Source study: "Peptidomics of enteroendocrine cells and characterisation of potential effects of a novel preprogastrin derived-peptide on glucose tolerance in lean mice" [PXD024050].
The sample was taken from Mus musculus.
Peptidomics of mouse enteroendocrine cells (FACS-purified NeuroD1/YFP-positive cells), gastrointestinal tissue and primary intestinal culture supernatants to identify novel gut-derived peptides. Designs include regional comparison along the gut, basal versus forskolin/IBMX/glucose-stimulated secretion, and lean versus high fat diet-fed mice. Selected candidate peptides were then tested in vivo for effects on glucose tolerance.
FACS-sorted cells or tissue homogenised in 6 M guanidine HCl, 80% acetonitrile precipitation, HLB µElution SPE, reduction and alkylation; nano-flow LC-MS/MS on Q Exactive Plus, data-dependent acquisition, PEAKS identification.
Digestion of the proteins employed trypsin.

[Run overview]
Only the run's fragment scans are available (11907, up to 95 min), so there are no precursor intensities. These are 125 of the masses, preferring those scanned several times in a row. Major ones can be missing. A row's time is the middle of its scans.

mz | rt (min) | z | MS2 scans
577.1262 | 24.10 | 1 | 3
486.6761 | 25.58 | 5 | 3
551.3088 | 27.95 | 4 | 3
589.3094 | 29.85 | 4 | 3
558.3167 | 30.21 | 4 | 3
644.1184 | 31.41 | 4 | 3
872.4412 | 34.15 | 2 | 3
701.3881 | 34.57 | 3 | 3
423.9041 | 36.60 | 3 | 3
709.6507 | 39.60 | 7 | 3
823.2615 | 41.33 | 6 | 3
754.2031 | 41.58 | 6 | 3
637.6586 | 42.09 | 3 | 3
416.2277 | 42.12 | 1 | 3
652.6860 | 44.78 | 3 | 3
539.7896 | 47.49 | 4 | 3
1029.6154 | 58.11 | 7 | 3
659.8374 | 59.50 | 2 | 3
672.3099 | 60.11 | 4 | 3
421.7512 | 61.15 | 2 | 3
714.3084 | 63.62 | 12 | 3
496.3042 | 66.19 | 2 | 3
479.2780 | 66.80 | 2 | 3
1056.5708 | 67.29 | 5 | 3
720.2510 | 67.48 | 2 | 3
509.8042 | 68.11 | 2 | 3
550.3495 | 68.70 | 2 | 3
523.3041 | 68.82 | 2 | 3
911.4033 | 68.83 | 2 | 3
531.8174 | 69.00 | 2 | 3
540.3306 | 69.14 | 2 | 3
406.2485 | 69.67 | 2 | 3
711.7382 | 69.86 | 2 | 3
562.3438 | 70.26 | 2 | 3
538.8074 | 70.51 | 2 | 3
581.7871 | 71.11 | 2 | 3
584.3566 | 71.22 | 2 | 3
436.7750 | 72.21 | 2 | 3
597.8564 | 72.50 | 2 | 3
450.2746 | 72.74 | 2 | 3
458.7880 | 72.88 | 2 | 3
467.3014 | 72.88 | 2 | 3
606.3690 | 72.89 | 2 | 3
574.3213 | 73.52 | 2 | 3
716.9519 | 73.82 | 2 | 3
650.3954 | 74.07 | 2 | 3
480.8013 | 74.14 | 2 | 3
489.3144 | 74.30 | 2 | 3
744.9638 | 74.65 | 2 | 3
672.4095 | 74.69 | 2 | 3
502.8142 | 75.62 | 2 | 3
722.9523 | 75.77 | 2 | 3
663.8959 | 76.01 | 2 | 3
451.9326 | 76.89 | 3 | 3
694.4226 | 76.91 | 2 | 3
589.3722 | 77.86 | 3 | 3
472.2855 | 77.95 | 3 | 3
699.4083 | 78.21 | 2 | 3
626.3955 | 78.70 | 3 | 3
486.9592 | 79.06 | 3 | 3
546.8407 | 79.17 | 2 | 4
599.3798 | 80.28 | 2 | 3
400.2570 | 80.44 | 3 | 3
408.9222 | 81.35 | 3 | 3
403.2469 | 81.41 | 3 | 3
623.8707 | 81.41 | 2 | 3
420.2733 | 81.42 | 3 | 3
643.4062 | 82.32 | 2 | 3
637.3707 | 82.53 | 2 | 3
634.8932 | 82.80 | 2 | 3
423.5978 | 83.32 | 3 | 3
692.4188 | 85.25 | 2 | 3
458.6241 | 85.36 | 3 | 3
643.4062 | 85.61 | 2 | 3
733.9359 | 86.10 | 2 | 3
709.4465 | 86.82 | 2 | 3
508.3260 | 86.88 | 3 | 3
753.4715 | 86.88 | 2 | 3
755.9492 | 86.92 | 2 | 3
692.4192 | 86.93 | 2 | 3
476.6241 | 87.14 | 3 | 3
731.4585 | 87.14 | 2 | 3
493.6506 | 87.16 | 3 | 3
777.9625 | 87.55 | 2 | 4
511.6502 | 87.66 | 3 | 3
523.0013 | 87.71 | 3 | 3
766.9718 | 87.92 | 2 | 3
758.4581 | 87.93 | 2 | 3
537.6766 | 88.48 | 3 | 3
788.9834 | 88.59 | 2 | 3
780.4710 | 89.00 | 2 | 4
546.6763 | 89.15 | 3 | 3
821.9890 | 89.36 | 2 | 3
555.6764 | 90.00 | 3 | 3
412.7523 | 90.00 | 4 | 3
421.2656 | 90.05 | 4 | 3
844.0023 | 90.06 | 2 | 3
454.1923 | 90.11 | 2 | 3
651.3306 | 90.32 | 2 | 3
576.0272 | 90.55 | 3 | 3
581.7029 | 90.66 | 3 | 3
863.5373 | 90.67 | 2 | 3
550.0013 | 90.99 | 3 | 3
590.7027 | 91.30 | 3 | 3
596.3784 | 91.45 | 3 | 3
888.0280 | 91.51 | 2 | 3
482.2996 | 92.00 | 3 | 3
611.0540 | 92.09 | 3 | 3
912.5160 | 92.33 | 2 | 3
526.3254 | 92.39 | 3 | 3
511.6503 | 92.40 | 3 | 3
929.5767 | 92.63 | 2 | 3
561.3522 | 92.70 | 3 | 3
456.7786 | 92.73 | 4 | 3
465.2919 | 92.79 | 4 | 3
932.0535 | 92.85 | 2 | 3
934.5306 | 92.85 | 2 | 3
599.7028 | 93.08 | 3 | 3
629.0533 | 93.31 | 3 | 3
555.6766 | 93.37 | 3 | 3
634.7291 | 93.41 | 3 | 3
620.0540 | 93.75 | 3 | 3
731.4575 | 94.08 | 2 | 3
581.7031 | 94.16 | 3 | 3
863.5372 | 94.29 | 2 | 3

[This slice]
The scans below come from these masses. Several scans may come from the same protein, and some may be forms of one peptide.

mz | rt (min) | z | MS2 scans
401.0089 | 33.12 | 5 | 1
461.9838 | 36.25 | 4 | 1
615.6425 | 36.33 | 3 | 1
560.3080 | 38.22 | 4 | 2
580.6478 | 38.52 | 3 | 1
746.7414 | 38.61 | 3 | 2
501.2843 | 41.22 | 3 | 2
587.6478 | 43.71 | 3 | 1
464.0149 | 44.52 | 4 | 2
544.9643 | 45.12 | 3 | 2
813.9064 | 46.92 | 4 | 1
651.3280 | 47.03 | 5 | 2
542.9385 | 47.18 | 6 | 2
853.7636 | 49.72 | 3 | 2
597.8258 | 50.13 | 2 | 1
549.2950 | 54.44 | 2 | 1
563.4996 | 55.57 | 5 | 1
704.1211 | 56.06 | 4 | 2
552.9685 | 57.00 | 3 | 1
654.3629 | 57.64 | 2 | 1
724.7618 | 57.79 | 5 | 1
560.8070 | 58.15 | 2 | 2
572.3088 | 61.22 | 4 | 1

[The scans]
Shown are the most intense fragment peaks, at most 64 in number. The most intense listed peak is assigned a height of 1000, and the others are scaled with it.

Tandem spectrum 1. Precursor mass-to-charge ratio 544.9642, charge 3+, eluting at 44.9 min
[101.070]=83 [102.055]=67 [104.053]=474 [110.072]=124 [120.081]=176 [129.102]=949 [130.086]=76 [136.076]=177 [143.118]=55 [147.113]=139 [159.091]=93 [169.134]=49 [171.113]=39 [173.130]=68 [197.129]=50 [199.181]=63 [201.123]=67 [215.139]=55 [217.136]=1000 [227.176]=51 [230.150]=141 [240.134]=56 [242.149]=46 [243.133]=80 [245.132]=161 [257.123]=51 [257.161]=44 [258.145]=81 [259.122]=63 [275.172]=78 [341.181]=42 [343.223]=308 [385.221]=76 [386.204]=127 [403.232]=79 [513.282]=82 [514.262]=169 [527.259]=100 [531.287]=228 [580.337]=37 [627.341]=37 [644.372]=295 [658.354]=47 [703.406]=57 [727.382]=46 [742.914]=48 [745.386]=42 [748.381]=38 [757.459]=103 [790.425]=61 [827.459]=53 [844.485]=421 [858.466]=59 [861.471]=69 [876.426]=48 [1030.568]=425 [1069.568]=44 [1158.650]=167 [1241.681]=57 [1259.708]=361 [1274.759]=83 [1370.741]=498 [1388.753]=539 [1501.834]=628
Likeliest peptide: MLETKWSLLQQQK [confident]
Interpreted peaks: y1 +K 147.113 | y2 +Q 275.172 | y3 +Q 403.232 | y4 +Q 531.287 | y5 +L 644.372 | y6 +L 757.459 | y7 +S 844.485 | y8 +W 1030.568 | y10 +TK 1259.708 | y11 +E 1388.753 | y12 +L 1501.834 | b2 +ML 245.132 | b7 876.426 | y1-H2O 129.102 | y1-NH3 130.086 | y2-H2O 257.161 | y2-NH3 258.145 | y3-H2O 385.221 | y3-NH3 386.204 | y4-H2O 513.282 | y4-NH3 514.262 | y5-NH3 627.341 | y7-NH3 827.459 | y11-H2O 1370.741 | y12-NH3 2+ 742.914 | a2 217.136 | int(SL-CO) 173.130 | int(LL-CO) 199.181 | int(SL) 201.123 | int(LE-CO) 215.139 | int(LL) 227.176 | int(TK) 230.150 | int(LQ) 242.149 | int(LE) 243.133 | int(QQ) 257.123 | imm(Q) 101.070 | imm(E) 102.055 | imm(M) 104.053 | imm(W) 159.091

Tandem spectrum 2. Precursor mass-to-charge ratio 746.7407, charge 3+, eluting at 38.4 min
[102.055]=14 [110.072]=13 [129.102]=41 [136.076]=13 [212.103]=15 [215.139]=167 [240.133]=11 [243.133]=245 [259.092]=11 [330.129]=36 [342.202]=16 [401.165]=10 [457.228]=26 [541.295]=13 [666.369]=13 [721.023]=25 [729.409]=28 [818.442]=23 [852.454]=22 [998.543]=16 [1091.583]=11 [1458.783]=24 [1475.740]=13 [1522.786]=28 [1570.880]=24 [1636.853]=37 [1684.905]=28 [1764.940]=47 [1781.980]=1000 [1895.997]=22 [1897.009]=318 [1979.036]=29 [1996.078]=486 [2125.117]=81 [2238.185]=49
Likeliest peptide: LEVDPNIQAVRTQEKEQIK [fairly confident]
Interpreted peaks: y12 2+ 729.409 | y13 +I 1570.880 | y15 +PN 1781.980 | y16 +D 1897.009 | y17 +V 1996.078 | y17 2+ 998.543 | y18 +E 2125.117 | b2 +LE 243.133 | b3 +V 342.202 | b4 +D 457.228 | y1-H2O 129.102 | b15-H2O 2+ 852.454 | a2 215.139 | int(PN) 212.103 | imm(E) 102.055

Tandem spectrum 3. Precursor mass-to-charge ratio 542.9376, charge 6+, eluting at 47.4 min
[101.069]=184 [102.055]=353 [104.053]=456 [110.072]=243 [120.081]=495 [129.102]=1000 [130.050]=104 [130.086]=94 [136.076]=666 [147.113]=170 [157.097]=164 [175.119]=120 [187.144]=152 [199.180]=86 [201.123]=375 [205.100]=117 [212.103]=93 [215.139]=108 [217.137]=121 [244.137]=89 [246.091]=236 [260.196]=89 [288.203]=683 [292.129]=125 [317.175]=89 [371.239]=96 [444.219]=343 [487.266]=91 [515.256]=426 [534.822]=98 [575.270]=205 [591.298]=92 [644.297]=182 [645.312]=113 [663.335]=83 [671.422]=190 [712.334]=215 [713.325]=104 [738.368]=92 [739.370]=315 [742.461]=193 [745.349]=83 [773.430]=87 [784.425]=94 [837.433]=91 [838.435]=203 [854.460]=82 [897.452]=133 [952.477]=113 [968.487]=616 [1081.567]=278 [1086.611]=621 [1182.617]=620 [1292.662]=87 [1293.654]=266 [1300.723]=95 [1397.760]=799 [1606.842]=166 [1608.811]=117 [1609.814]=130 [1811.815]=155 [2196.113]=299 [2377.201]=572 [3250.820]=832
Likeliest peptide: SRAEAETMYQIKYEELQTLAGKHGDDLR [confident]
Interpreted peaks: y1 +R 175.119 | y2 +L 288.203 | y5 +GDD 575.270 | y6 +H 712.334 | y8 +GK 897.452 | y9 +A 968.487 | y10 +L 1081.567 | y11 +T 1182.617 | y20 2377.201 | b2 +SR 244.137 | b4 +AE 444.219 | b5 +A 515.256 | b6 +E 644.297 | b7 +T 745.349 | y12-H2O 1292.662 | y12-NH3 1293.654 | y19-H2O 2196.113 | b15-H2O 1811.815 | int(TL-CO) 187.144 | int(TL) 215.139 | int(YQ) 292.129 | imm(E) 102.055 | imm(M) 104.053 | imm(H) 110.072 | imm(Y) 136.076

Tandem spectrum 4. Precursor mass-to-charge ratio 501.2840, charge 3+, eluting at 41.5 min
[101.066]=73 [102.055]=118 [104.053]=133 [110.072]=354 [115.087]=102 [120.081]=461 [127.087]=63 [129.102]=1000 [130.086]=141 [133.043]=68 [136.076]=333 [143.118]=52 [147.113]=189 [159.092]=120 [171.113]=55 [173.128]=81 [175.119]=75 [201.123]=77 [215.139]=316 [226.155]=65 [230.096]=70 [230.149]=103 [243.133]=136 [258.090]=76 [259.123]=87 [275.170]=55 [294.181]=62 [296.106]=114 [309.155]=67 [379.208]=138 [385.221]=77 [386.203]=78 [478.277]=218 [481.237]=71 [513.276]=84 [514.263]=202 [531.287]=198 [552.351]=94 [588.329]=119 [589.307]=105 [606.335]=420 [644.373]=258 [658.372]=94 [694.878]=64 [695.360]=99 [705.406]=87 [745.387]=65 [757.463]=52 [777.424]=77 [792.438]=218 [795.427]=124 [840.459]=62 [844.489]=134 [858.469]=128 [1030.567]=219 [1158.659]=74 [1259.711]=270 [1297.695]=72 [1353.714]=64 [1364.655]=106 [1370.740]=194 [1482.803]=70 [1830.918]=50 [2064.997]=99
Against scan 1, this peptide measures about 131.04 Da lighter. The peaks in common include that scan's y1, y2, y4, y5, y6, y7, y8 and y10. Moved by the same mass: scan 1's b7 to 745.387 (b6 here).
Likeliest peptide: LETKWSLLQQQK [confident]
Interpreted peaks: y1 +K 147.113 | y2 +Q 275.170 | y4 +QQ 531.287 | y5 +L 644.373 | y6 +L 757.463 | y7 +S 844.489 | y8 +W 1030.567 | y9 +K 1158.659 | y10 +T 1259.711 | y11 2+ +E 694.878 | b2 +LE 243.133 | b6 745.387 | b7 +L 858.469 | y1-H2O 129.102 | y1-NH3 130.086 | y3-H2O 385.221 | y3-NH3 386.203 | y4-H2O 513.276 | y4-NH3 514.263 | y11-H2O 1370.740 | b7-H2O 840.459 | a2 215.139 | imm(E) 102.055 | imm(W) 159.092

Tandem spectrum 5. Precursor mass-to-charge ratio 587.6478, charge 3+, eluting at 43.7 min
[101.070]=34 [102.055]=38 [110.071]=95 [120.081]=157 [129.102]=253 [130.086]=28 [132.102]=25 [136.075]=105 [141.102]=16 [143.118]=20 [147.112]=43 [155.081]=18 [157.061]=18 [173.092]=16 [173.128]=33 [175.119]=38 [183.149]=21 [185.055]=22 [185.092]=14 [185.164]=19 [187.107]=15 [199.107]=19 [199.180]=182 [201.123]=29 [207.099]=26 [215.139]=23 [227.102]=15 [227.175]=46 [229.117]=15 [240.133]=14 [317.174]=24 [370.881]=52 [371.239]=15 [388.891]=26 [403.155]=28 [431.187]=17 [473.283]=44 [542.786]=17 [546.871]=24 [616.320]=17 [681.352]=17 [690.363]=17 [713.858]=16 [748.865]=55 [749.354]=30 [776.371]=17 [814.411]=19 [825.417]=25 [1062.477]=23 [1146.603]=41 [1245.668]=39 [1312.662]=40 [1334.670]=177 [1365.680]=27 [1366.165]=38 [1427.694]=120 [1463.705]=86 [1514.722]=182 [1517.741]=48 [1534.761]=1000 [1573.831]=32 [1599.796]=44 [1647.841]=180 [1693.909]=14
Likeliest peptide: no confident match

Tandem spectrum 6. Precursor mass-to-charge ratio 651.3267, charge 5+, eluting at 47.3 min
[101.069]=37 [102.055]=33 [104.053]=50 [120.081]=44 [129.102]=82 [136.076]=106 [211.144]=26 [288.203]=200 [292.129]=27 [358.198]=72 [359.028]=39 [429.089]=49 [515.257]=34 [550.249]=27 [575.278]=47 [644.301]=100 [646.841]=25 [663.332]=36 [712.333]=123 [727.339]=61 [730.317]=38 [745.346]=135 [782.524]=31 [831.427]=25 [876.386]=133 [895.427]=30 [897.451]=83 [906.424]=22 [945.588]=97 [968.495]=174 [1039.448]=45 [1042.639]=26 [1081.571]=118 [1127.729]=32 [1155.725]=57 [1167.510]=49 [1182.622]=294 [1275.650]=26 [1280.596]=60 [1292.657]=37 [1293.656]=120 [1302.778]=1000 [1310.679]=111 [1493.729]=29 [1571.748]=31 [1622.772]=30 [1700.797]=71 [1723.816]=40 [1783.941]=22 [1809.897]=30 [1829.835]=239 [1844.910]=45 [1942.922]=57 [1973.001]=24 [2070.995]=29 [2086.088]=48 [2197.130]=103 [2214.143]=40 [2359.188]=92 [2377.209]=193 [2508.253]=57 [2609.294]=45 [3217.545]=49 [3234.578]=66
The same neutral mass as scan 3, at another charge and at about the same time. The peaks in common include scan 3's y2, y5, y6, y8, y9, y10, y11 and y20.
Likeliest peptide: SRAEAETMYQIKYEELQTLAGKHGDDLR [confident]
Interpreted peaks: y2 +LR 288.203 | y5 +GDD 575.278 | y6 +H 712.333 | y8 +GK 897.451 | y9 +A 968.495 | y10 +L 1081.571 | y11 +T 1182.622 | y12 +Q 1310.679 | y16 1844.910 | y17 +K 1973.001 | y18 +I 2086.088 | y19 +Q 2214.143 | y20 +Y 2377.209 | y21 +M 2508.253 | y22 +T 2609.294 | b5 515.257 | b6 +E 644.301 | b7 +T 745.346 | b8 +M 876.386 | b9 +Y 1039.448 | b10 +Q 1167.510 | b11 +I 1280.596 | b13 +KY 1571.748 | b14 +E 1700.797 | b15 +E 1829.835 | b16 +L 1942.922 | b17 +Q 2070.995 | y12-H2O 1292.657 | y12-NH3 1293.656 | y12-H2O 2+ 646.841 | y19-NH3 2197.130 | y20-H2O 2359.188 | b7-H2O 727.339 | b15-H2O 2+ 906.424 | int(YQ) 292.129 | int(KYEE) 550.249 | imm(Q) 101.069 | imm(E) 102.055 | imm(M) 104.053 | imm(Y) 136.076

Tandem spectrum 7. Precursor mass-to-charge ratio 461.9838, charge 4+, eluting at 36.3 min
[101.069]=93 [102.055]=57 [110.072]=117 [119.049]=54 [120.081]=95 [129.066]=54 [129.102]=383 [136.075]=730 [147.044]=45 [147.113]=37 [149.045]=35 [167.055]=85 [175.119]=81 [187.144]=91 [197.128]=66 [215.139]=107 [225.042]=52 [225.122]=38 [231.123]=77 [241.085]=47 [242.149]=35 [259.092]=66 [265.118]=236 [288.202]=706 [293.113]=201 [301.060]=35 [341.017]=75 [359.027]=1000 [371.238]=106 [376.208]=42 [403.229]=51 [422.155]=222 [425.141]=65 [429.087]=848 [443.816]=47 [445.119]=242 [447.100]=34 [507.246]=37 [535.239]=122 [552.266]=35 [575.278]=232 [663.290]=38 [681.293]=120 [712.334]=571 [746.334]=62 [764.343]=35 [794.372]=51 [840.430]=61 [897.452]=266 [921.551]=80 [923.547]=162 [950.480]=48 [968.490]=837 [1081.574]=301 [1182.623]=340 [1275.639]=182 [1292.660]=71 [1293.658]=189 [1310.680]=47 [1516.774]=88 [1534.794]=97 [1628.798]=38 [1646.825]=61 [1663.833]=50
Against scan 3, this peptide measures about 1407.68 Da lighter. Shared peaks include scan 3's y1, y2, y5, y6, y8, y9, y10 and y11.
Likeliest peptide: YEELQTLAGKHGDDLR [confident]
Interpreted peaks: y1 +R 175.119 | y2 +L 288.202 | y3 +D 403.229 | y5 +GD 575.278 | y6 +H 712.334 | y7 +K 840.430 | y8 +G 897.452 | y9 +A 968.490 | y10 +L 1081.574 | y11 +T 1182.623 | y12 +Q 1310.680 | b2 +YE 293.113 | b3 +E 422.155 | b4 +L 535.239 | b6 +QT 764.343 | y9-H2O 950.480 | y12-H2O 1292.660 | y12-NH3 1293.658 | y14-H2O 1534.794 | y15-H2O 1663.833 | b6-H2O 746.334 | a2 265.118 | a4 507.246 | int(AG) 129.066 | int(TL-CO) 187.144 | int(TL-H2O) 197.128 | int(TL) 215.139 | int(LQ) 242.149 | int(EE) 259.092 | int(HGDD) 425.141 | imm(E) 102.055 | imm(H) 110.072 | imm(Y) 136.075

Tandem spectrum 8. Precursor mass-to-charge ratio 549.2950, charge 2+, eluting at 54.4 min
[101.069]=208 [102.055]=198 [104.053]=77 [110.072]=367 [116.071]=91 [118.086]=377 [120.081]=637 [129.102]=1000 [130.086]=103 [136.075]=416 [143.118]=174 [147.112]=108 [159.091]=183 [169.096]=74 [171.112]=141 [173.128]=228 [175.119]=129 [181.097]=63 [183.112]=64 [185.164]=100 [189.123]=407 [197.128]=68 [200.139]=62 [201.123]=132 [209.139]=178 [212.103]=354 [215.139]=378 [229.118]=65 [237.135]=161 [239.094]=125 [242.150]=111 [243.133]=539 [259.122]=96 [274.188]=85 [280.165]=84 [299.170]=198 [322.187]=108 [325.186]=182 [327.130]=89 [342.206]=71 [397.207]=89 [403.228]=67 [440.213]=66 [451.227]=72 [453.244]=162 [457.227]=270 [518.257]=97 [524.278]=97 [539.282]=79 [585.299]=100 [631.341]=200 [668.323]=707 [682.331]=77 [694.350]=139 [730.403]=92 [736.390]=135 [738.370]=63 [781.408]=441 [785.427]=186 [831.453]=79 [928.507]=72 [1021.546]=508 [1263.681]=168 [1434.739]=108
Likeliest peptide: LEVDPNIQAV [confident]
Interpreted peaks: y1 +V 118.086 | y2 +A 189.123 | b2 +LE 243.133 | b4 +VD 457.227 | b6 +PN 668.323 | b7 +I 781.408 | y2-H2O 171.112 | y3-H2O 299.170 | y7-H2O 738.370 | a2 215.139 | int(PNI) 325.186 | int(DPN) 327.130 | int(DPNI) 440.213 | int(PNIQ) 453.244 | int(PNIQA) 524.278 | imm(E) 102.055

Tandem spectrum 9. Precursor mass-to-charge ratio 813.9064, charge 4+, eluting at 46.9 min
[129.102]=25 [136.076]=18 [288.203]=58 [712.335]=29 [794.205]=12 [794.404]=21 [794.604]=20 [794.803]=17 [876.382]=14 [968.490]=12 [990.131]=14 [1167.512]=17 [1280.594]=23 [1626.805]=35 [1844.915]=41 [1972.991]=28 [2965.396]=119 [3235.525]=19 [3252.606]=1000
Same neutral mass as scan 6, at another charge and at about the same time. Recurring here: scan 6's b8, b10, b11, y2, y6, y9, y16 and y17.
Likeliest peptide: SRAEAETMYQIKYEELQTLAGKHGDDLR [fairly confident]
Interpreted peaks: y2 +LR 288.203 | y6 712.335 | y9 +AGK 968.490 | y16 1844.915 | y17 +K 1972.991 | b8 876.382 | b10 +YQ 1167.512 | b11 +I 1280.594 | b26 2965.396 | prec 2+ 1626.805 | prec 3252.606 | imm(Y) 136.076

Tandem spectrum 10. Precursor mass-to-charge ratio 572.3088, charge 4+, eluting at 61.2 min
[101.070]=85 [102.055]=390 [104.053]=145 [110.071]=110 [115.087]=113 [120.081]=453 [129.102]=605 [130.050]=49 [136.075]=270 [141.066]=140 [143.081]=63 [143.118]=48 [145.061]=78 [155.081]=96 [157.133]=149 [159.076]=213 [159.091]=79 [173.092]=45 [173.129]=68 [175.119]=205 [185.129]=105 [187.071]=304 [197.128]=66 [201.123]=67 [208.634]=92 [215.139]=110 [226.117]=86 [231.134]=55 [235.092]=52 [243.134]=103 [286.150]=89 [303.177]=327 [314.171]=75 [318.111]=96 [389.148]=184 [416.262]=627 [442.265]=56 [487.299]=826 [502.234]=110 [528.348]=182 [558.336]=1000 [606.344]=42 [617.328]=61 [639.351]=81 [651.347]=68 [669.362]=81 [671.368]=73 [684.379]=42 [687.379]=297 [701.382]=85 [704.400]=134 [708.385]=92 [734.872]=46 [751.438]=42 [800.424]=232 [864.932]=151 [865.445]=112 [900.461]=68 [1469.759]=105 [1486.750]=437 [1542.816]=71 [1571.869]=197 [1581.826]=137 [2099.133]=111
Likeliest peptide: GEMAIKDAQTKLAELEAALQR [confident]
Interpreted peaks: y1 +R 175.119 | y2 +Q 303.177 | y3 +L 416.262 | y3 2+ 208.634 | y4 +A 487.299 | y5 +A 558.336 | y6 +E 687.379 | b2 +GE 187.071 | b3 +M 318.111 | b4 +A 389.148 | b5 +I 502.234 | b14 1486.750 | b15 2+ +L 800.424 | b17 2+ +EA 900.461 | y2-NH3 286.150 | y6-H2O 669.362 | b14-H2O 2+ 734.872 | b15-H2O 1581.826 | a2 159.076 | int(AA-CO) 115.087 | int(AA) 143.081 | int(AI-CO) 157.133 | int(AI) 185.129 | int(EL-CO) 215.139 | int(EL) 243.134 | int(LAE) 314.171 | int(KLAE) 442.265 | imm(Q) 101.070 | imm(E) 102.055 | imm(M) 104.053

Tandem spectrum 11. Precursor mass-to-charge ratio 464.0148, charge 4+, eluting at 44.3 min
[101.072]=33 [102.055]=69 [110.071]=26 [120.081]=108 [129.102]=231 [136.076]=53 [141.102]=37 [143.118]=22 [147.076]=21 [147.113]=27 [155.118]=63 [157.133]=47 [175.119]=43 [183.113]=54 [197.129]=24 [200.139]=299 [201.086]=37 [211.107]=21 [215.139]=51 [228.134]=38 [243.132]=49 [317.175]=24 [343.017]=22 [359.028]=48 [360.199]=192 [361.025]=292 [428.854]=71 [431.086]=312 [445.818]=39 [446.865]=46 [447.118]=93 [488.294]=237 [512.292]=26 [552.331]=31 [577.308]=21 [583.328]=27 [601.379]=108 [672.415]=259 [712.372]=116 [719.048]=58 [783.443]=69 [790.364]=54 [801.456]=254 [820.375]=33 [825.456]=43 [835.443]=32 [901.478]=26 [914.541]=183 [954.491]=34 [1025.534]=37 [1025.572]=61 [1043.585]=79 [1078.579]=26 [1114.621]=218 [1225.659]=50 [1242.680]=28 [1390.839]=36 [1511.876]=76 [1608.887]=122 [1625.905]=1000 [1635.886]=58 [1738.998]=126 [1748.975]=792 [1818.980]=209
Likeliest peptide: NINRLQAEIEALKGQR [confident]
Interpreted peaks: y1 +R 175.119 | y3 +GQ 360.199 | y4 +K 488.294 | y5 +L 601.379 | y6 +A 672.415 | y7 +E 801.456 | y8 +I 914.541 | y9 +E 1043.585 | y10 +A 1114.621 | y11 +Q 1242.680 | y13 +RL 1511.876 | y14 +N 1625.905 | y15 +I 1738.998 | b2 +NI 228.134 | y7-H2O 783.443 | y9-H2O 1025.572 | y11-NH3 1225.659 | y14-NH3 1608.887 | b2-NH3 211.107 | a2 200.139 | int(AE) 201.086 | int(EI-CO) 215.139 | int(EI) 243.132 | int(NRLQ) 512.292 | imm(Q) 101.072 | imm(E) 102.055

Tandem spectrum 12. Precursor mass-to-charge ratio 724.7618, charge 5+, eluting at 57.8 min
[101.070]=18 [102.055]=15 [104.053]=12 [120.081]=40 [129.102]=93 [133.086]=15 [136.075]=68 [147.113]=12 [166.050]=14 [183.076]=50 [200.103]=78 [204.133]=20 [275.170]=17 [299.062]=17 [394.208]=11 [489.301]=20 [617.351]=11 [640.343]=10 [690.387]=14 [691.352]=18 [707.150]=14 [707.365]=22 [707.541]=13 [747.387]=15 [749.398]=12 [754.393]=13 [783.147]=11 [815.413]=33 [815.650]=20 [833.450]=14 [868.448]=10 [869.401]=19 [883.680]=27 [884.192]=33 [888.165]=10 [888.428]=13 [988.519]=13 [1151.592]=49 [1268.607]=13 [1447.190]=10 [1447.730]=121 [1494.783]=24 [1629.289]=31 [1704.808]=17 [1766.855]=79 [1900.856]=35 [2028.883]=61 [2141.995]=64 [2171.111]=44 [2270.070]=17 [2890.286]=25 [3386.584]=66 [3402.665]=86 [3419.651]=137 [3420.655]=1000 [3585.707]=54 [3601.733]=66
Likeliest peptide: AQYEDIANRSRAEAETMYQIKYEELQTLAGK [fairly confident]
Interpreted peaks: y1 +K 147.113 | y2 +G 204.133 | y3 +A 275.170 | y5 +TL 489.301 | y6 +Q 617.351 | y9 +EEL 988.519 | y10 +Y 1151.592 | y11 2+ +K 640.343 | y28 2+ 1629.289 | y29 +Y 3420.655 | b2 +AQ 200.103 | b15 1704.808 | b24 2890.286 | y1-H2O 129.102 | y14-H2O 2+ 833.450 | y29-H2O 3402.665 | b2-NH3 183.076 | imm(Q) 101.070 | imm(E) 102.055 | imm(M) 104.053 | imm(Y) 136.075

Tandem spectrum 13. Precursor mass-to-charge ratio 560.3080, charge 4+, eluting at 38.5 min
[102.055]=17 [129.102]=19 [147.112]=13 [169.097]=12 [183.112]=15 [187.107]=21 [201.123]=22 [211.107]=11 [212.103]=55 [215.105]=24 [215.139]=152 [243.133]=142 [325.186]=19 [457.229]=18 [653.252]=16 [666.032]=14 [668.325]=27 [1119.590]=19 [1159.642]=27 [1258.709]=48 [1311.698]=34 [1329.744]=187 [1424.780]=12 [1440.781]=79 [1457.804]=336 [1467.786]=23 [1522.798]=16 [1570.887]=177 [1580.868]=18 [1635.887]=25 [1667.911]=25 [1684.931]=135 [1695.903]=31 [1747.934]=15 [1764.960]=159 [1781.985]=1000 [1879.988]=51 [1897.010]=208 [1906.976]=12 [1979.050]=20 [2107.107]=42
The same neutral mass as scan 2, in a different charge state and at about the same time. Recurring here: that scan's b2, b4, y13, y15 and y16.
Likeliest peptide: LEVDPNIQAVRTQEKEQIK [confident]
Interpreted peaks: y1 +K 147.112 | y9 1159.642 | y10 +V 1258.709 | y11 +A 1329.744 | y12 +Q 1457.804 | y13 +I 1570.887 | y14 +N 1684.931 | y15 +P 1781.985 | y16 +D 1897.010 | y17 3+ +V 666.032 | b2 +LE 243.133 | b4 +VD 457.229 | b6 +PN 668.325 | y1-H2O 129.102 | y12-NH3 1440.781 | y14-NH3 1667.911 | y15-NH3 1764.960 | y16-NH3 1879.988 | y18-H2O 2107.107 | a2 215.139 | int(PN) 212.103 | int(PNI) 325.186 | imm(E) 102.055

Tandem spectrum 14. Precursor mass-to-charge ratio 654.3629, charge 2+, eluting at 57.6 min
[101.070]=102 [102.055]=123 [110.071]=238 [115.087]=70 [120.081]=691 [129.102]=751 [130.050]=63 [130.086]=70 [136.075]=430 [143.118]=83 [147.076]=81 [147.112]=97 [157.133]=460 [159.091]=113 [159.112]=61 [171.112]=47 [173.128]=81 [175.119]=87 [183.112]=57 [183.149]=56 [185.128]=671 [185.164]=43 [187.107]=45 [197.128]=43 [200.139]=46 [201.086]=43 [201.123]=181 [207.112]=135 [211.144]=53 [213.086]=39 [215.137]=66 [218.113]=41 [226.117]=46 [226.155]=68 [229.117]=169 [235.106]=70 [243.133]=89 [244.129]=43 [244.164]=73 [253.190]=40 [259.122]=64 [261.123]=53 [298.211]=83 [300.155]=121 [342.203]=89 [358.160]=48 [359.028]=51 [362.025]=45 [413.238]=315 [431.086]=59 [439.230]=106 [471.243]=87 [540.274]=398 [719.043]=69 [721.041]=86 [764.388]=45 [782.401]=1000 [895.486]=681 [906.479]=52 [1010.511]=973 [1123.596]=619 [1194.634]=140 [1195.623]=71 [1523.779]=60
Likeliest peptide: LALDIEITTYR [confident]
Interpreted peaks: y1 +R 175.119 | y3 +TY 439.230 | y4 +T 540.274 | y6 +EI 782.401 | y7 +I 895.486 | y8 +D 1010.511 | y9 +L 1123.596 | y10 +A 1194.634 | b2 +LA 185.128 | b3 +L 298.211 | b4 +D 413.238 | y6-H2O 764.388 | a2 157.133 | int(IT-H2O) 197.128 | int(LD-CO) 201.123 | int(IT) 215.137 | int(LD) 229.117 | int(IE) 243.133 | int(ALD) 300.155 | int(LDI) 342.203 | int(DIE) 358.160 | int(LDIE) 471.243 | imm(E) 102.055 | imm(Y) 136.075

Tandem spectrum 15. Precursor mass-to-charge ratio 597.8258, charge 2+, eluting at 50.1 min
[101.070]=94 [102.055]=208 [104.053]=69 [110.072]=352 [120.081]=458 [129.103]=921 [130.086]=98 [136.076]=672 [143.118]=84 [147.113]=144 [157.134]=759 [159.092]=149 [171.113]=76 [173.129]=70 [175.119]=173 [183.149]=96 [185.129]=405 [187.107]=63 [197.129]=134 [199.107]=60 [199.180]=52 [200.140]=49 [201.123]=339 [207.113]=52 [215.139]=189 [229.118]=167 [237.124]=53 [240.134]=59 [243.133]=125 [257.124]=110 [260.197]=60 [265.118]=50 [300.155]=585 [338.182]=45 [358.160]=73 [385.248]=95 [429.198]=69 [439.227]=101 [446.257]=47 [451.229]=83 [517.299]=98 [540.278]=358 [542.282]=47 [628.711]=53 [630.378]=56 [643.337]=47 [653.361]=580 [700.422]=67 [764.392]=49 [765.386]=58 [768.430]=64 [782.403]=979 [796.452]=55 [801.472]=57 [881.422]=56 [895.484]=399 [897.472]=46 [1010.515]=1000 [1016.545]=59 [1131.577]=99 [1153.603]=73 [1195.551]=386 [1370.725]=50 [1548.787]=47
Compared with scan 14, the neutral mass is about 113.07 Da lighter. Recurring here: that scan's y1, y3, y4, y6, y7 and y8. Moved by the same mass: that scan's b4 to 300.155 (b3 here).
Likeliest peptide: ALDIEITTYR [fairly confident]
Interpreted peaks: y1 +R 175.119 | y2 +Y 338.182 | y3 +T 439.227 | y4 +T 540.278 | y5 +I 653.361 | y6 +E 782.403 | y7 +I 895.484 | y8 +D 1010.515 | b2 +AL 185.129 | b3 +D 300.155 | b5 +IE 542.282 | y6-H2O 764.392 | a2 157.134 | int(IT-H2O) 197.129 | int(LD-CO) 201.123 | int(IT) 215.139 | int(LD) 229.118 | int(TY-CO) 237.124 | int(IE) 243.133 | int(TY) 265.118 | int(DIE) 358.160 | imm(E) 102.055 | imm(Y) 136.076

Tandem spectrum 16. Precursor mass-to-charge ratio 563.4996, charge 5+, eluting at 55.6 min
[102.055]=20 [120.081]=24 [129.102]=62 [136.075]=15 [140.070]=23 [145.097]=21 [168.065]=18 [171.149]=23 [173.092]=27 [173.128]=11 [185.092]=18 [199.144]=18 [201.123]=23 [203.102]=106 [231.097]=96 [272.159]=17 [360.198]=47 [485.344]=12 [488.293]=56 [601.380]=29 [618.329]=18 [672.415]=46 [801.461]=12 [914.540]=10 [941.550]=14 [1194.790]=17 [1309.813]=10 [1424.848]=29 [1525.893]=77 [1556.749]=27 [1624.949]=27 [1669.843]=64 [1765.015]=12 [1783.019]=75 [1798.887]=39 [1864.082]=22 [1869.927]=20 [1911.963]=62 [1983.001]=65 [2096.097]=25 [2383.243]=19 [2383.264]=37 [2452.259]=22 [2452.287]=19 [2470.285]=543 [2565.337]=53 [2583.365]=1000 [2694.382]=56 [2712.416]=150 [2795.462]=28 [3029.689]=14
Against scan 11, this peptide measures about 960.43 Da heavier. The peaks in common include scan 11's y3, y4, y5, y6, y7 and y8.
Likeliest peptide: TEISEMNRNINRLQAEIEALKGQR [fairly confident]
Interpreted peaks: y3 +GQR 360.198 | y4 +K 488.293 | y5 +L 601.380 | y6 +A 672.415 | y7 +E 801.461 | y8 +I 914.540 | y20 2383.264 | y21 +S 2470.285 | y22 +I 2583.365 | y23 +E 2712.416 | b2 +TE 231.097 | y21-H2O 2452.287 | y22-H2O 2565.337 | y23-H2O 2694.382 | a2 203.102 | int(IS-CO) 173.128 | int(IS) 201.123 | imm(E) 102.055

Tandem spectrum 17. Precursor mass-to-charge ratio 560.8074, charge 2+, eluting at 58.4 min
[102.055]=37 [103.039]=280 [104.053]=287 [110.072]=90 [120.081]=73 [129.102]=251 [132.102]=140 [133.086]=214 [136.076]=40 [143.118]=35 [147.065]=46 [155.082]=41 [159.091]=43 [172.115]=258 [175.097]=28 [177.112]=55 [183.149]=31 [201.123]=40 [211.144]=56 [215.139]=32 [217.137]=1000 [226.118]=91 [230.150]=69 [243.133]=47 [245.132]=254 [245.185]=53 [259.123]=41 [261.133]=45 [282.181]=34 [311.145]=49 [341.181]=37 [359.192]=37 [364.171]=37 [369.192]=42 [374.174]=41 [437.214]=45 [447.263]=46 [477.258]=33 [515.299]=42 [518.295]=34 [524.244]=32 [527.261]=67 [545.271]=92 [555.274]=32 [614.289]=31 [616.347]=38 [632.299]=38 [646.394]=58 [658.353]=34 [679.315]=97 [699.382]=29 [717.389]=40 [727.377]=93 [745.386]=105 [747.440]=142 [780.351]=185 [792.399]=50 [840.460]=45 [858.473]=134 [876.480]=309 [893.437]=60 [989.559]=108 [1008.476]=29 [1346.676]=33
Against scan 1, this peptide measures about 512.27 Da lighter. Recurring here: scan 1's b2. Moved by the same mass: that scan's y5 to 132.102 (y1 here), y6 to 245.185 (y2 here), y8 to 518.295 (y4 here), y10 to 747.440 (y6 here), y11 to 876.480 (y7 here).
Likeliest peptide: MLETKWSLL [confident]
Interpreted peaks: y1 +L 132.102 | y2 +L 245.185 | y4 +WS 518.295 | y5 +K 646.394 | y6 +T 747.440 | y7 +E 876.480 | y8 +L 989.559 | b2 +ML 245.132 | b3 +E 374.174 | y7-H2O 858.473 | a2 217.137 | int(SL) 201.123 | int(LE-CO) 215.139 | int(TK) 230.150 | int(LE) 243.133 | int(ETK-H2O) 341.181 | int(ETK) 359.192 | int(KWSL) 515.299 | int(ETKW) 545.271 | imm(E) 102.055 | imm(M) 104.053 | imm(W) 159.091

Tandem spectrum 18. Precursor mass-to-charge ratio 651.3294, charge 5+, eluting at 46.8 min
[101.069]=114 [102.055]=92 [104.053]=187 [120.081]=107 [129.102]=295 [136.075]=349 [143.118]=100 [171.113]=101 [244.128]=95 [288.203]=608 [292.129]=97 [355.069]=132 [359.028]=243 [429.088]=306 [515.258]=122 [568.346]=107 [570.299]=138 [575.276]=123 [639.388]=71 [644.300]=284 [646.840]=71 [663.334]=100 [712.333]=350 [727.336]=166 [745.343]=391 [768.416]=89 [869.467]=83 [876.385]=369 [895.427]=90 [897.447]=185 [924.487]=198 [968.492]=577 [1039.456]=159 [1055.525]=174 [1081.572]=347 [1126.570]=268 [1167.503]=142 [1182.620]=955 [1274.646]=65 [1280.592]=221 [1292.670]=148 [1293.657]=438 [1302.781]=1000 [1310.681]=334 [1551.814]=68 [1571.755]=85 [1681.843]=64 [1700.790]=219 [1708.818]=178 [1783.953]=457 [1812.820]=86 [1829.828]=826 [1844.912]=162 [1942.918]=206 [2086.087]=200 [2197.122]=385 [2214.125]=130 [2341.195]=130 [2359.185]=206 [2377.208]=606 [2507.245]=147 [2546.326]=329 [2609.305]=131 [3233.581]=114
Same precursor as scan 6. The peaks in common include that scan's y10, y11, y12, y16, y18, y19, y20 and y22.
Likeliest peptide: SRAEAETMYQIKYEELQTLAGKHGDDLR [fairly confident]
Interpreted peaks: y2 +LR 288.203 | y5 +GDD 575.276 | y6 +H 712.333 | y8 +GK 897.447 | y9 +A 968.492 | y10 +L 1081.572 | y11 +T 1182.620 | y12 +Q 1310.681 | y15 +EEL 1681.843 | y16 +Y 1844.912 | y18 +IK 2086.087 | y19 +Q 2214.125 | y20 +Y 2377.208 | y22 +TM 2609.305 | b5 515.258 | b6 +E 644.300 | b7 +T 745.343 | b8 +M 876.385 | b9 +Y 1039.456 | b10 +Q 1167.503 | b11 +I 1280.592 | b13 +KY 1571.755 | b14 +E 1700.790 | b15 +E 1829.828 | b16 +L 1942.918 | y12-H2O 1292.670 | y12-NH3 1293.657 | y12-H2O 2+ 646.840 | y19-NH3 2197.122 | y20-H2O 2359.185 | b7-H2O 727.336 | b15-NH3 1812.820 | int(YQ) 292.129 | imm(Q) 101.069 | imm(E) 102.055 | imm(M) 104.053 | imm(Y) 136.075

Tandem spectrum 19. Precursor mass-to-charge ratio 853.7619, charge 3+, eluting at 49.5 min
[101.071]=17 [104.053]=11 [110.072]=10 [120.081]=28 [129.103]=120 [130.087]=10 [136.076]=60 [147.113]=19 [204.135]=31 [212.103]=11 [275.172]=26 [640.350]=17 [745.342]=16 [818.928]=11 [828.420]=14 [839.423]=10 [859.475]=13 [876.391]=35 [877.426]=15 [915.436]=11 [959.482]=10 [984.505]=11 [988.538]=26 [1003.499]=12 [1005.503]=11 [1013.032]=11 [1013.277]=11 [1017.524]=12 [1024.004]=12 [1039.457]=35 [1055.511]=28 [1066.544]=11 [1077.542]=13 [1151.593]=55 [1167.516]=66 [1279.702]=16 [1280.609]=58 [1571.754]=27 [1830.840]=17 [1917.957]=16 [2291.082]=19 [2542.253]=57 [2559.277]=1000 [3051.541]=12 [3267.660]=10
Against scan 3, the neutral mass is about 693.32 Da lighter. Shared peaks include that scan's b7. Moved by the same mass: that scan's y8 to 204.135 (y2 here), y9 to 275.172 (y3 here).
Likeliest peptide: SRAEAETMYQIKYEELQTLAGK [confident]
Interpreted peaks: y1 +K 147.113 | y2 +G 204.135 | y3 +A 275.172 | y9 988.538 | y10 +Y 1151.593 | y11 +K 1279.702 | y11 2+ 640.350 | b7 745.342 | b8 +M 876.391 | b9 +Y 1039.457 | b10 +Q 1167.516 | b11 +I 1280.609 | b13 +KY 1571.754 | b15 2+ +EE 915.436 | y1-H2O 129.103 | y1-NH3 130.087 | prec 2559.277 | imm(Q) 101.071 | imm(M) 104.053 | imm(Y) 136.076

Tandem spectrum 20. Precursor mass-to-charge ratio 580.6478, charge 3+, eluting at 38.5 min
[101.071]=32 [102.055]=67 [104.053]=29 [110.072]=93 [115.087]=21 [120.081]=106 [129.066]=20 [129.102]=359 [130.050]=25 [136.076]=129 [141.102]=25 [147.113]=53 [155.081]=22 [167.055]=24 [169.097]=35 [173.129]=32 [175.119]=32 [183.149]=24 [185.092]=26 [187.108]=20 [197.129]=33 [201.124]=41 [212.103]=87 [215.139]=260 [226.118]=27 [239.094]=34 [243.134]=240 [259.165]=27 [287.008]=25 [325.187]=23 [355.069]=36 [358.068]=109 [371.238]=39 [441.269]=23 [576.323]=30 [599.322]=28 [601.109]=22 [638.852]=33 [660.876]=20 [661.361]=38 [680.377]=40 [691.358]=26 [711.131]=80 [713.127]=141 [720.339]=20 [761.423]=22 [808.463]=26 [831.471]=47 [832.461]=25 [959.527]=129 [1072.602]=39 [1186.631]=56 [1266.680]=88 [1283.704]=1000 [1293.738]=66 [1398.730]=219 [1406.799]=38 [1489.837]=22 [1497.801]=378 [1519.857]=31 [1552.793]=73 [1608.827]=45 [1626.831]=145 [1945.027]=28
Relative to scan 2, this peptide measures about 498.28 Da lighter. Shared peaks include scan 2's b2. Shifted by that mass: scan 2's y13 to 1072.602 (y9 here), y15 to 1283.704 (y11 here), y16 to 1398.730 (y12 here), y17 to 1497.801 (y13 here), y18 to 1626.831 (y14 here).
Likeliest peptide: LEVDPNIQAVRTQEK [confident]
Interpreted peaks: y1 +K 147.113 | y5 661.361 | y7 +AV 831.471 | y8 +Q 959.527 | y9 +I 1072.602 | y11 +PN 1283.704 | y12 +D 1398.730 | y13 +V 1497.801 | y14 +E 1626.831 | b2 +LE 243.134 | y1-H2O 129.102 | y11-NH3 1266.680 | y12-NH3 2+ 691.358 | y14-H2O 1608.827 | a2 215.139 | int(PN) 212.103 | int(PNI) 325.187 | imm(Q) 101.071 | imm(E) 102.055

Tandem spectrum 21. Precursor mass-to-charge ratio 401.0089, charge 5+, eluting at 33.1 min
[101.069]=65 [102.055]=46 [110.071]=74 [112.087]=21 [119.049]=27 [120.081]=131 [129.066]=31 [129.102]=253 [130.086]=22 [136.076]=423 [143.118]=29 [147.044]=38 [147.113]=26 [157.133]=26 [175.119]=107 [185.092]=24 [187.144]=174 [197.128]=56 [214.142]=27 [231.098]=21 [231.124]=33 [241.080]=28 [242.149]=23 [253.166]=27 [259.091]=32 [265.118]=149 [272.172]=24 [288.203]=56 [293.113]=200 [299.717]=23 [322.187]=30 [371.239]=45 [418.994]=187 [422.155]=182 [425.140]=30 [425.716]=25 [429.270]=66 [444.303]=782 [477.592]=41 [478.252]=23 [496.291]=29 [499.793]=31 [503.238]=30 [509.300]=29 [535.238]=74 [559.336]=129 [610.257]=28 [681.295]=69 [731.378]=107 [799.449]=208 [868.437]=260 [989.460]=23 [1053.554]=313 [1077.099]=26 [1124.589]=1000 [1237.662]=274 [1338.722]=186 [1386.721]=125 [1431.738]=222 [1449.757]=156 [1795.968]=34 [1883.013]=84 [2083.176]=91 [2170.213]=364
Compared with scan 7, the neutral mass is about 156.10 Da heavier. Recurring here: scan 7's b2, b3, b4 and y1. Shifted by that mass: that scan's y2 to 444.303 (y3 here), y3 to 559.336 (y4 here), y5 to 731.378 (y6 here), y6 to 868.437 (y7 here), y8 to 1053.554 (y9 here).
Likeliest peptide: YEELQTLAGKHGDDLRR [confident]
Interpreted peaks: y1 +R 175.119 | y3 +LR 444.303 | y4 +D 559.336 | y6 +GD 731.378 | y7 +H 868.437 | y9 +GK 1053.554 | y10 +A 1124.589 | y12 +TL 1338.722 | b2 +YE 293.113 | b3 +E 422.155 | b4 +L 535.238 | y3-NH3 2+ 214.142 | y7-H2O 2+ 425.716 | y13-NH3 1449.757 | a2 265.118 | int(AG) 129.066 | int(EE-CO) 231.098 | int(EE-H2O) 241.080 | int(LQ) 242.149 | int(EE) 259.091 | int(HGDD) 425.140 | imm(E) 102.055 | imm(H) 110.071 | imm(R-NH3) 112.087 | imm(Y) 136.076

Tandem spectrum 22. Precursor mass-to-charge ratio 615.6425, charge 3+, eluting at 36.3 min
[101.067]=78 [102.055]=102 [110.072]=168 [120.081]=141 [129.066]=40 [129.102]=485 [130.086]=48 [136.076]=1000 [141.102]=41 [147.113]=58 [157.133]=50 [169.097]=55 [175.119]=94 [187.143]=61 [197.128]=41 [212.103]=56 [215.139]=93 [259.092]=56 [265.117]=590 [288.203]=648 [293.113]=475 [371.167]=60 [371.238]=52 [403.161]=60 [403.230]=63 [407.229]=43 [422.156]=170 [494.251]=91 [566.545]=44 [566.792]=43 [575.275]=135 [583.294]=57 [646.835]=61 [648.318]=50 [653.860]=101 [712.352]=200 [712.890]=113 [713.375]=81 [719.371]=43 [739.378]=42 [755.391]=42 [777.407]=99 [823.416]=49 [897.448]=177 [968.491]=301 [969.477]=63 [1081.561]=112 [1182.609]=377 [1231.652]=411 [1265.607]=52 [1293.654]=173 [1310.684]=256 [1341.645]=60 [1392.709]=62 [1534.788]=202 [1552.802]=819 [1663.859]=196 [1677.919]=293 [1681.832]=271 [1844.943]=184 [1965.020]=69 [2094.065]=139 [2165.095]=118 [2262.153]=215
Same neutral mass as scan 7, at another charge and at about the same time. Recurring here: scan 7's y2, y3, y5, y8, y9, y10, y11 and y12.
Likeliest peptide: YEELQTLAGKHGDDLR [confident]
Interpreted peaks: y1 +R 175.119 | y2 +L 288.203 | y3 +D 403.230 | y5 +GD 575.275 | y8 +GKH 897.448 | y9 +A 968.491 | y10 +L 1081.561 | y11 +T 1182.609 | y12 +Q 1310.684 | y14 +EL 1552.802 | y15 +E 1681.832 | b2 +YE 293.113 | b3 +E 422.156 | y7-NH3 823.416 | y11-NH3 2+ 583.294 | y12-NH3 1293.654 | y12-H2O 2+ 646.835 | y14-H2O 1534.788 | y15-H2O 1663.859 | a2 265.117 | int(AG) 129.066 | int(TL-CO) 187.143 | int(TL-H2O) 197.128 | int(TL) 215.139 | int(EE) 259.092 | imm(E) 102.055 | imm(H) 110.072 | imm(Y) 136.076

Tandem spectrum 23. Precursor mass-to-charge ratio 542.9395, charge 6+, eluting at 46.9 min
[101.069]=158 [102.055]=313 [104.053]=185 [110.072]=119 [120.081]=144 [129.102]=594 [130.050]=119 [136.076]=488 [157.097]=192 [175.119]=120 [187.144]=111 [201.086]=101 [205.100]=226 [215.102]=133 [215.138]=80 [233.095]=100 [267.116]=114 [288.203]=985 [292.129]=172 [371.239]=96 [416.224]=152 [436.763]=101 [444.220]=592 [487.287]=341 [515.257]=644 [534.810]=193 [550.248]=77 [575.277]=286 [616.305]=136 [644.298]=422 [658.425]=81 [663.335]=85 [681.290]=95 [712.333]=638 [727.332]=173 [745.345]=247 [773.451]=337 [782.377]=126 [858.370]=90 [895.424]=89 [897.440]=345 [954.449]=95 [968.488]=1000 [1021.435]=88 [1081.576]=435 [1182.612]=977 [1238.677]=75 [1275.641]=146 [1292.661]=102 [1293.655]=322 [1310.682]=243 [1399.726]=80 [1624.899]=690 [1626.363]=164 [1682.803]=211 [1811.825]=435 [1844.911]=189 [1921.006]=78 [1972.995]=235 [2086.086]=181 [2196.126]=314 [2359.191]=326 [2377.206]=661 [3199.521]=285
The same neutral mass as scan 9, in a different charge state and at about the same time. Recurring here: that scan's y2, y6, y9, y16 and y17.
Likeliest peptide: SRAEAETMYQIKYEELQTLAGKHGDDLR [confident]
Interpreted peaks: y1 +R 175.119 | y2 +L 288.203 | y5 +GDD 575.277 | y6 +H 712.333 | y9 +AGK 968.488 | y10 +L 1081.576 | y11 +T 1182.612 | y12 +Q 1310.682 | y16 1844.911 | y17 +K 1972.995 | y18 +I 2086.086 | y20 +YQ 2377.206 | b4 444.220 | b5 +A 515.257 | b6 +E 644.298 | b7 +T 745.345 | y12-H2O 1292.661 | y12-NH3 1293.655 | y19-H2O 2196.126 | y20-H2O 2359.191 | b7-H2O 727.332 | b8-H2O 858.370 | b9-H2O 1021.435 | b15-H2O 1811.825 | a4 416.224 | a6 616.305 | int(TL-CO) 187.144 | int(AE) 201.086 | int(TM-CO) 205.100 | int(TL) 215.138 | int(TM) 233.095 | int(YQ) 292.129 | int(KYEE) 550.248 | imm(E) 102.055 | imm(M) 104.053 | imm(H) 110.072 | imm(Y) 136.076

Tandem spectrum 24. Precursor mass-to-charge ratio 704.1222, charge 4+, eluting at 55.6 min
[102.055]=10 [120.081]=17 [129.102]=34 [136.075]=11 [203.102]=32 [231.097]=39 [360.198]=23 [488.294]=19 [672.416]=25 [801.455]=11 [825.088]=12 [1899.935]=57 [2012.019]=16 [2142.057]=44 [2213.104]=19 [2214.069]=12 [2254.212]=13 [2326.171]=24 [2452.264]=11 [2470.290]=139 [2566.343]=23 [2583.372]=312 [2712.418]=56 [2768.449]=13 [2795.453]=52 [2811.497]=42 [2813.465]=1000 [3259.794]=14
Same neutral mass as scan 16, at another charge and at about the same time. Recurring here: that scan's b2, y3, y4, y6, y7, y21, y22 and y23.
Likeliest peptide: TEISEMNRNINRLQAEIEALKGQR [fairly confident]
Interpreted peaks: y3 +GQR 360.198 | y4 +K 488.294 | y6 +AL 672.416 | y7 +E 801.455 | y19 2254.212 | y21 +SE 2470.290 | y22 +I 2583.372 | y23 +E 2712.418 | b2 +TE 231.097 | b16 1899.935 | b18 +IE 2142.057 | b19 +A 2213.104 | b20 +L 2326.171 | y21-H2O 2452.264 | y22-NH3 2566.343 | a2 203.102 | prec 2813.465 | imm(E) 102.055

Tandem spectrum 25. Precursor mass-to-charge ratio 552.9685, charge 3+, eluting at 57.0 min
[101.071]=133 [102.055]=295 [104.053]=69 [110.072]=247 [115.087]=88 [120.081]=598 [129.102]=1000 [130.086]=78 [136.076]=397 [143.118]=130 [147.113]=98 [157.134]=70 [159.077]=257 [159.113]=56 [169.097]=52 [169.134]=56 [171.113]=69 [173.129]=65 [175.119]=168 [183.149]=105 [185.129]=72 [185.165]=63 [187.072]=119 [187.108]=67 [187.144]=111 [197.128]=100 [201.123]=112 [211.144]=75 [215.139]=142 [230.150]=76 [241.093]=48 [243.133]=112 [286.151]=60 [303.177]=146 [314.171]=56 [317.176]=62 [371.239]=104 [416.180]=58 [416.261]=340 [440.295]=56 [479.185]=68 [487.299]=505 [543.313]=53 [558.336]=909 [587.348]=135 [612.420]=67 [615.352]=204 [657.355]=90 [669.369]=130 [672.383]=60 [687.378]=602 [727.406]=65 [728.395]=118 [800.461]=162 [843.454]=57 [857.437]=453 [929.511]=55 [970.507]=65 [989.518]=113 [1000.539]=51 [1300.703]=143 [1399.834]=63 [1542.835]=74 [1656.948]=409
Compared with scan 10, this peptide measures about 629.32 Da lighter. Recurring here: scan 10's y1, y2, y3, y4, y5 and y6. Shifted by that mass: scan 10's b14 to 857.437 (b8 here).
Likeliest peptide: DAQTKLAELEAALQR [confident]
Interpreted peaks: y1 +R 175.119 | y2 +Q 303.177 | y3 +L 416.261 | y4 +A 487.299 | y5 +A 558.336 | y6 +E 687.378 | y7 +L 800.461 | y8 +E 929.511 | y9 +A 1000.539 | b2 +DA 187.072 | b4 +QT 416.180 | b6 +KL 657.355 | b7 +A 728.395 | b8 +E 857.437 | y2-NH3 286.151 | y6-H2O 669.369 | y13-NH3 2+ 727.406 | a2 159.077 | int(LA-CO) 157.134 | int(LA) 185.129 | int(EL-CO) 215.139 | int(TK) 230.150 | int(EL) 243.133 | int(LAE) 314.171 | imm(Q) 101.071 | imm(E) 102.055

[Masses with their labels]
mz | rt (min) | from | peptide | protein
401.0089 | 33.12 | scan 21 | YEELQTLAGKHGDDLRR | Krt8 (or a close relative)
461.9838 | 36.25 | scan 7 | YEELQTLAGKHGDDLR | Krt8 (or a close relative)
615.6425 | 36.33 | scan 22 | YEELQTLAGKHGDDLR | Krt8 (or a close relative)
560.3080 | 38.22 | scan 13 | LEVDPNIQAVRTQEKEQIK | Krt8 (or a close relative)
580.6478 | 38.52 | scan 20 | LEVDPNIQAVRTQEK | Krt8 (or a close relative)
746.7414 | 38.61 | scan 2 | LEVDPNIQAVRTQEKEQIK | Krt8 (or a close relative)
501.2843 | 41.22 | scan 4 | LETKWSLLQQQK | Krt8 (or a close relative)
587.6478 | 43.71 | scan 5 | unknown | -
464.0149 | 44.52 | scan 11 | NINRLQAEIEALKGQR | Krt8 (or a close relative)
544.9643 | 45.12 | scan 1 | MLETKWSLLQQQK | Krt8 (or a close relative)
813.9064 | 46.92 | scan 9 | SRAEAETMYQIKYEELQTLAGKHGDDLR | Krt8 (or a close relative)
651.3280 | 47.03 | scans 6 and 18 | SRAEAETMYQIKYEELQTLAGKHGDDLR | Krt8 (or a close relative)
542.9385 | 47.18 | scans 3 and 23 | SRAEAETMYQIKYEELQTLAGKHGDDLR | Krt8 (or a close relative)
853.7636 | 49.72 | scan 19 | SRAEAETMYQIKYEELQTLAGK | Krt8 (or a close relative)
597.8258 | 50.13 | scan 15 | ALDIEITTYR | Krt8 (or a close relative)
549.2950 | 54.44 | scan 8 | LEVDPNIQAV | Krt8 (or a close relative)
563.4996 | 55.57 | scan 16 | TEISEMNRNINRLQAEIEALKGQR | Krt8 (or a close relative)
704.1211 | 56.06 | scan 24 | TEISEMNRNINRLQAEIEALKGQR | Krt8 (or a close relative)
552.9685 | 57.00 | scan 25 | DAQTKLAELEAALQR | Krt8 (or a close relative)
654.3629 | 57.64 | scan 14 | LALDIEITTYR | Krt8 (or a close relative)
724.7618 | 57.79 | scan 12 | AQYEDIANRSRAEAETMYQIKYEELQTLAGK | Krt8 (or a close relative)
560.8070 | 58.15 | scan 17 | MLETKWSLL | Krt8 (or a close relative)
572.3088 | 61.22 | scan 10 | GEMAIKDAQTKLAELEAALQR | Krt8 (or a close relative)

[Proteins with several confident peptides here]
- Scans 1, 2, 3, 4, 6, 7, 8, 9, 10, 11, 12, 13, 14, 15, 16, 17, 18, 19, 20, 21, 22, 23, 24 and 25: 17 peptides of Keratin, type II cytoskeletal 8 (Krt8, P11679). These scans cover residues 84-102, 124-136, 271-308, 311-334, 348-368 and 388-398 of its 490 residues.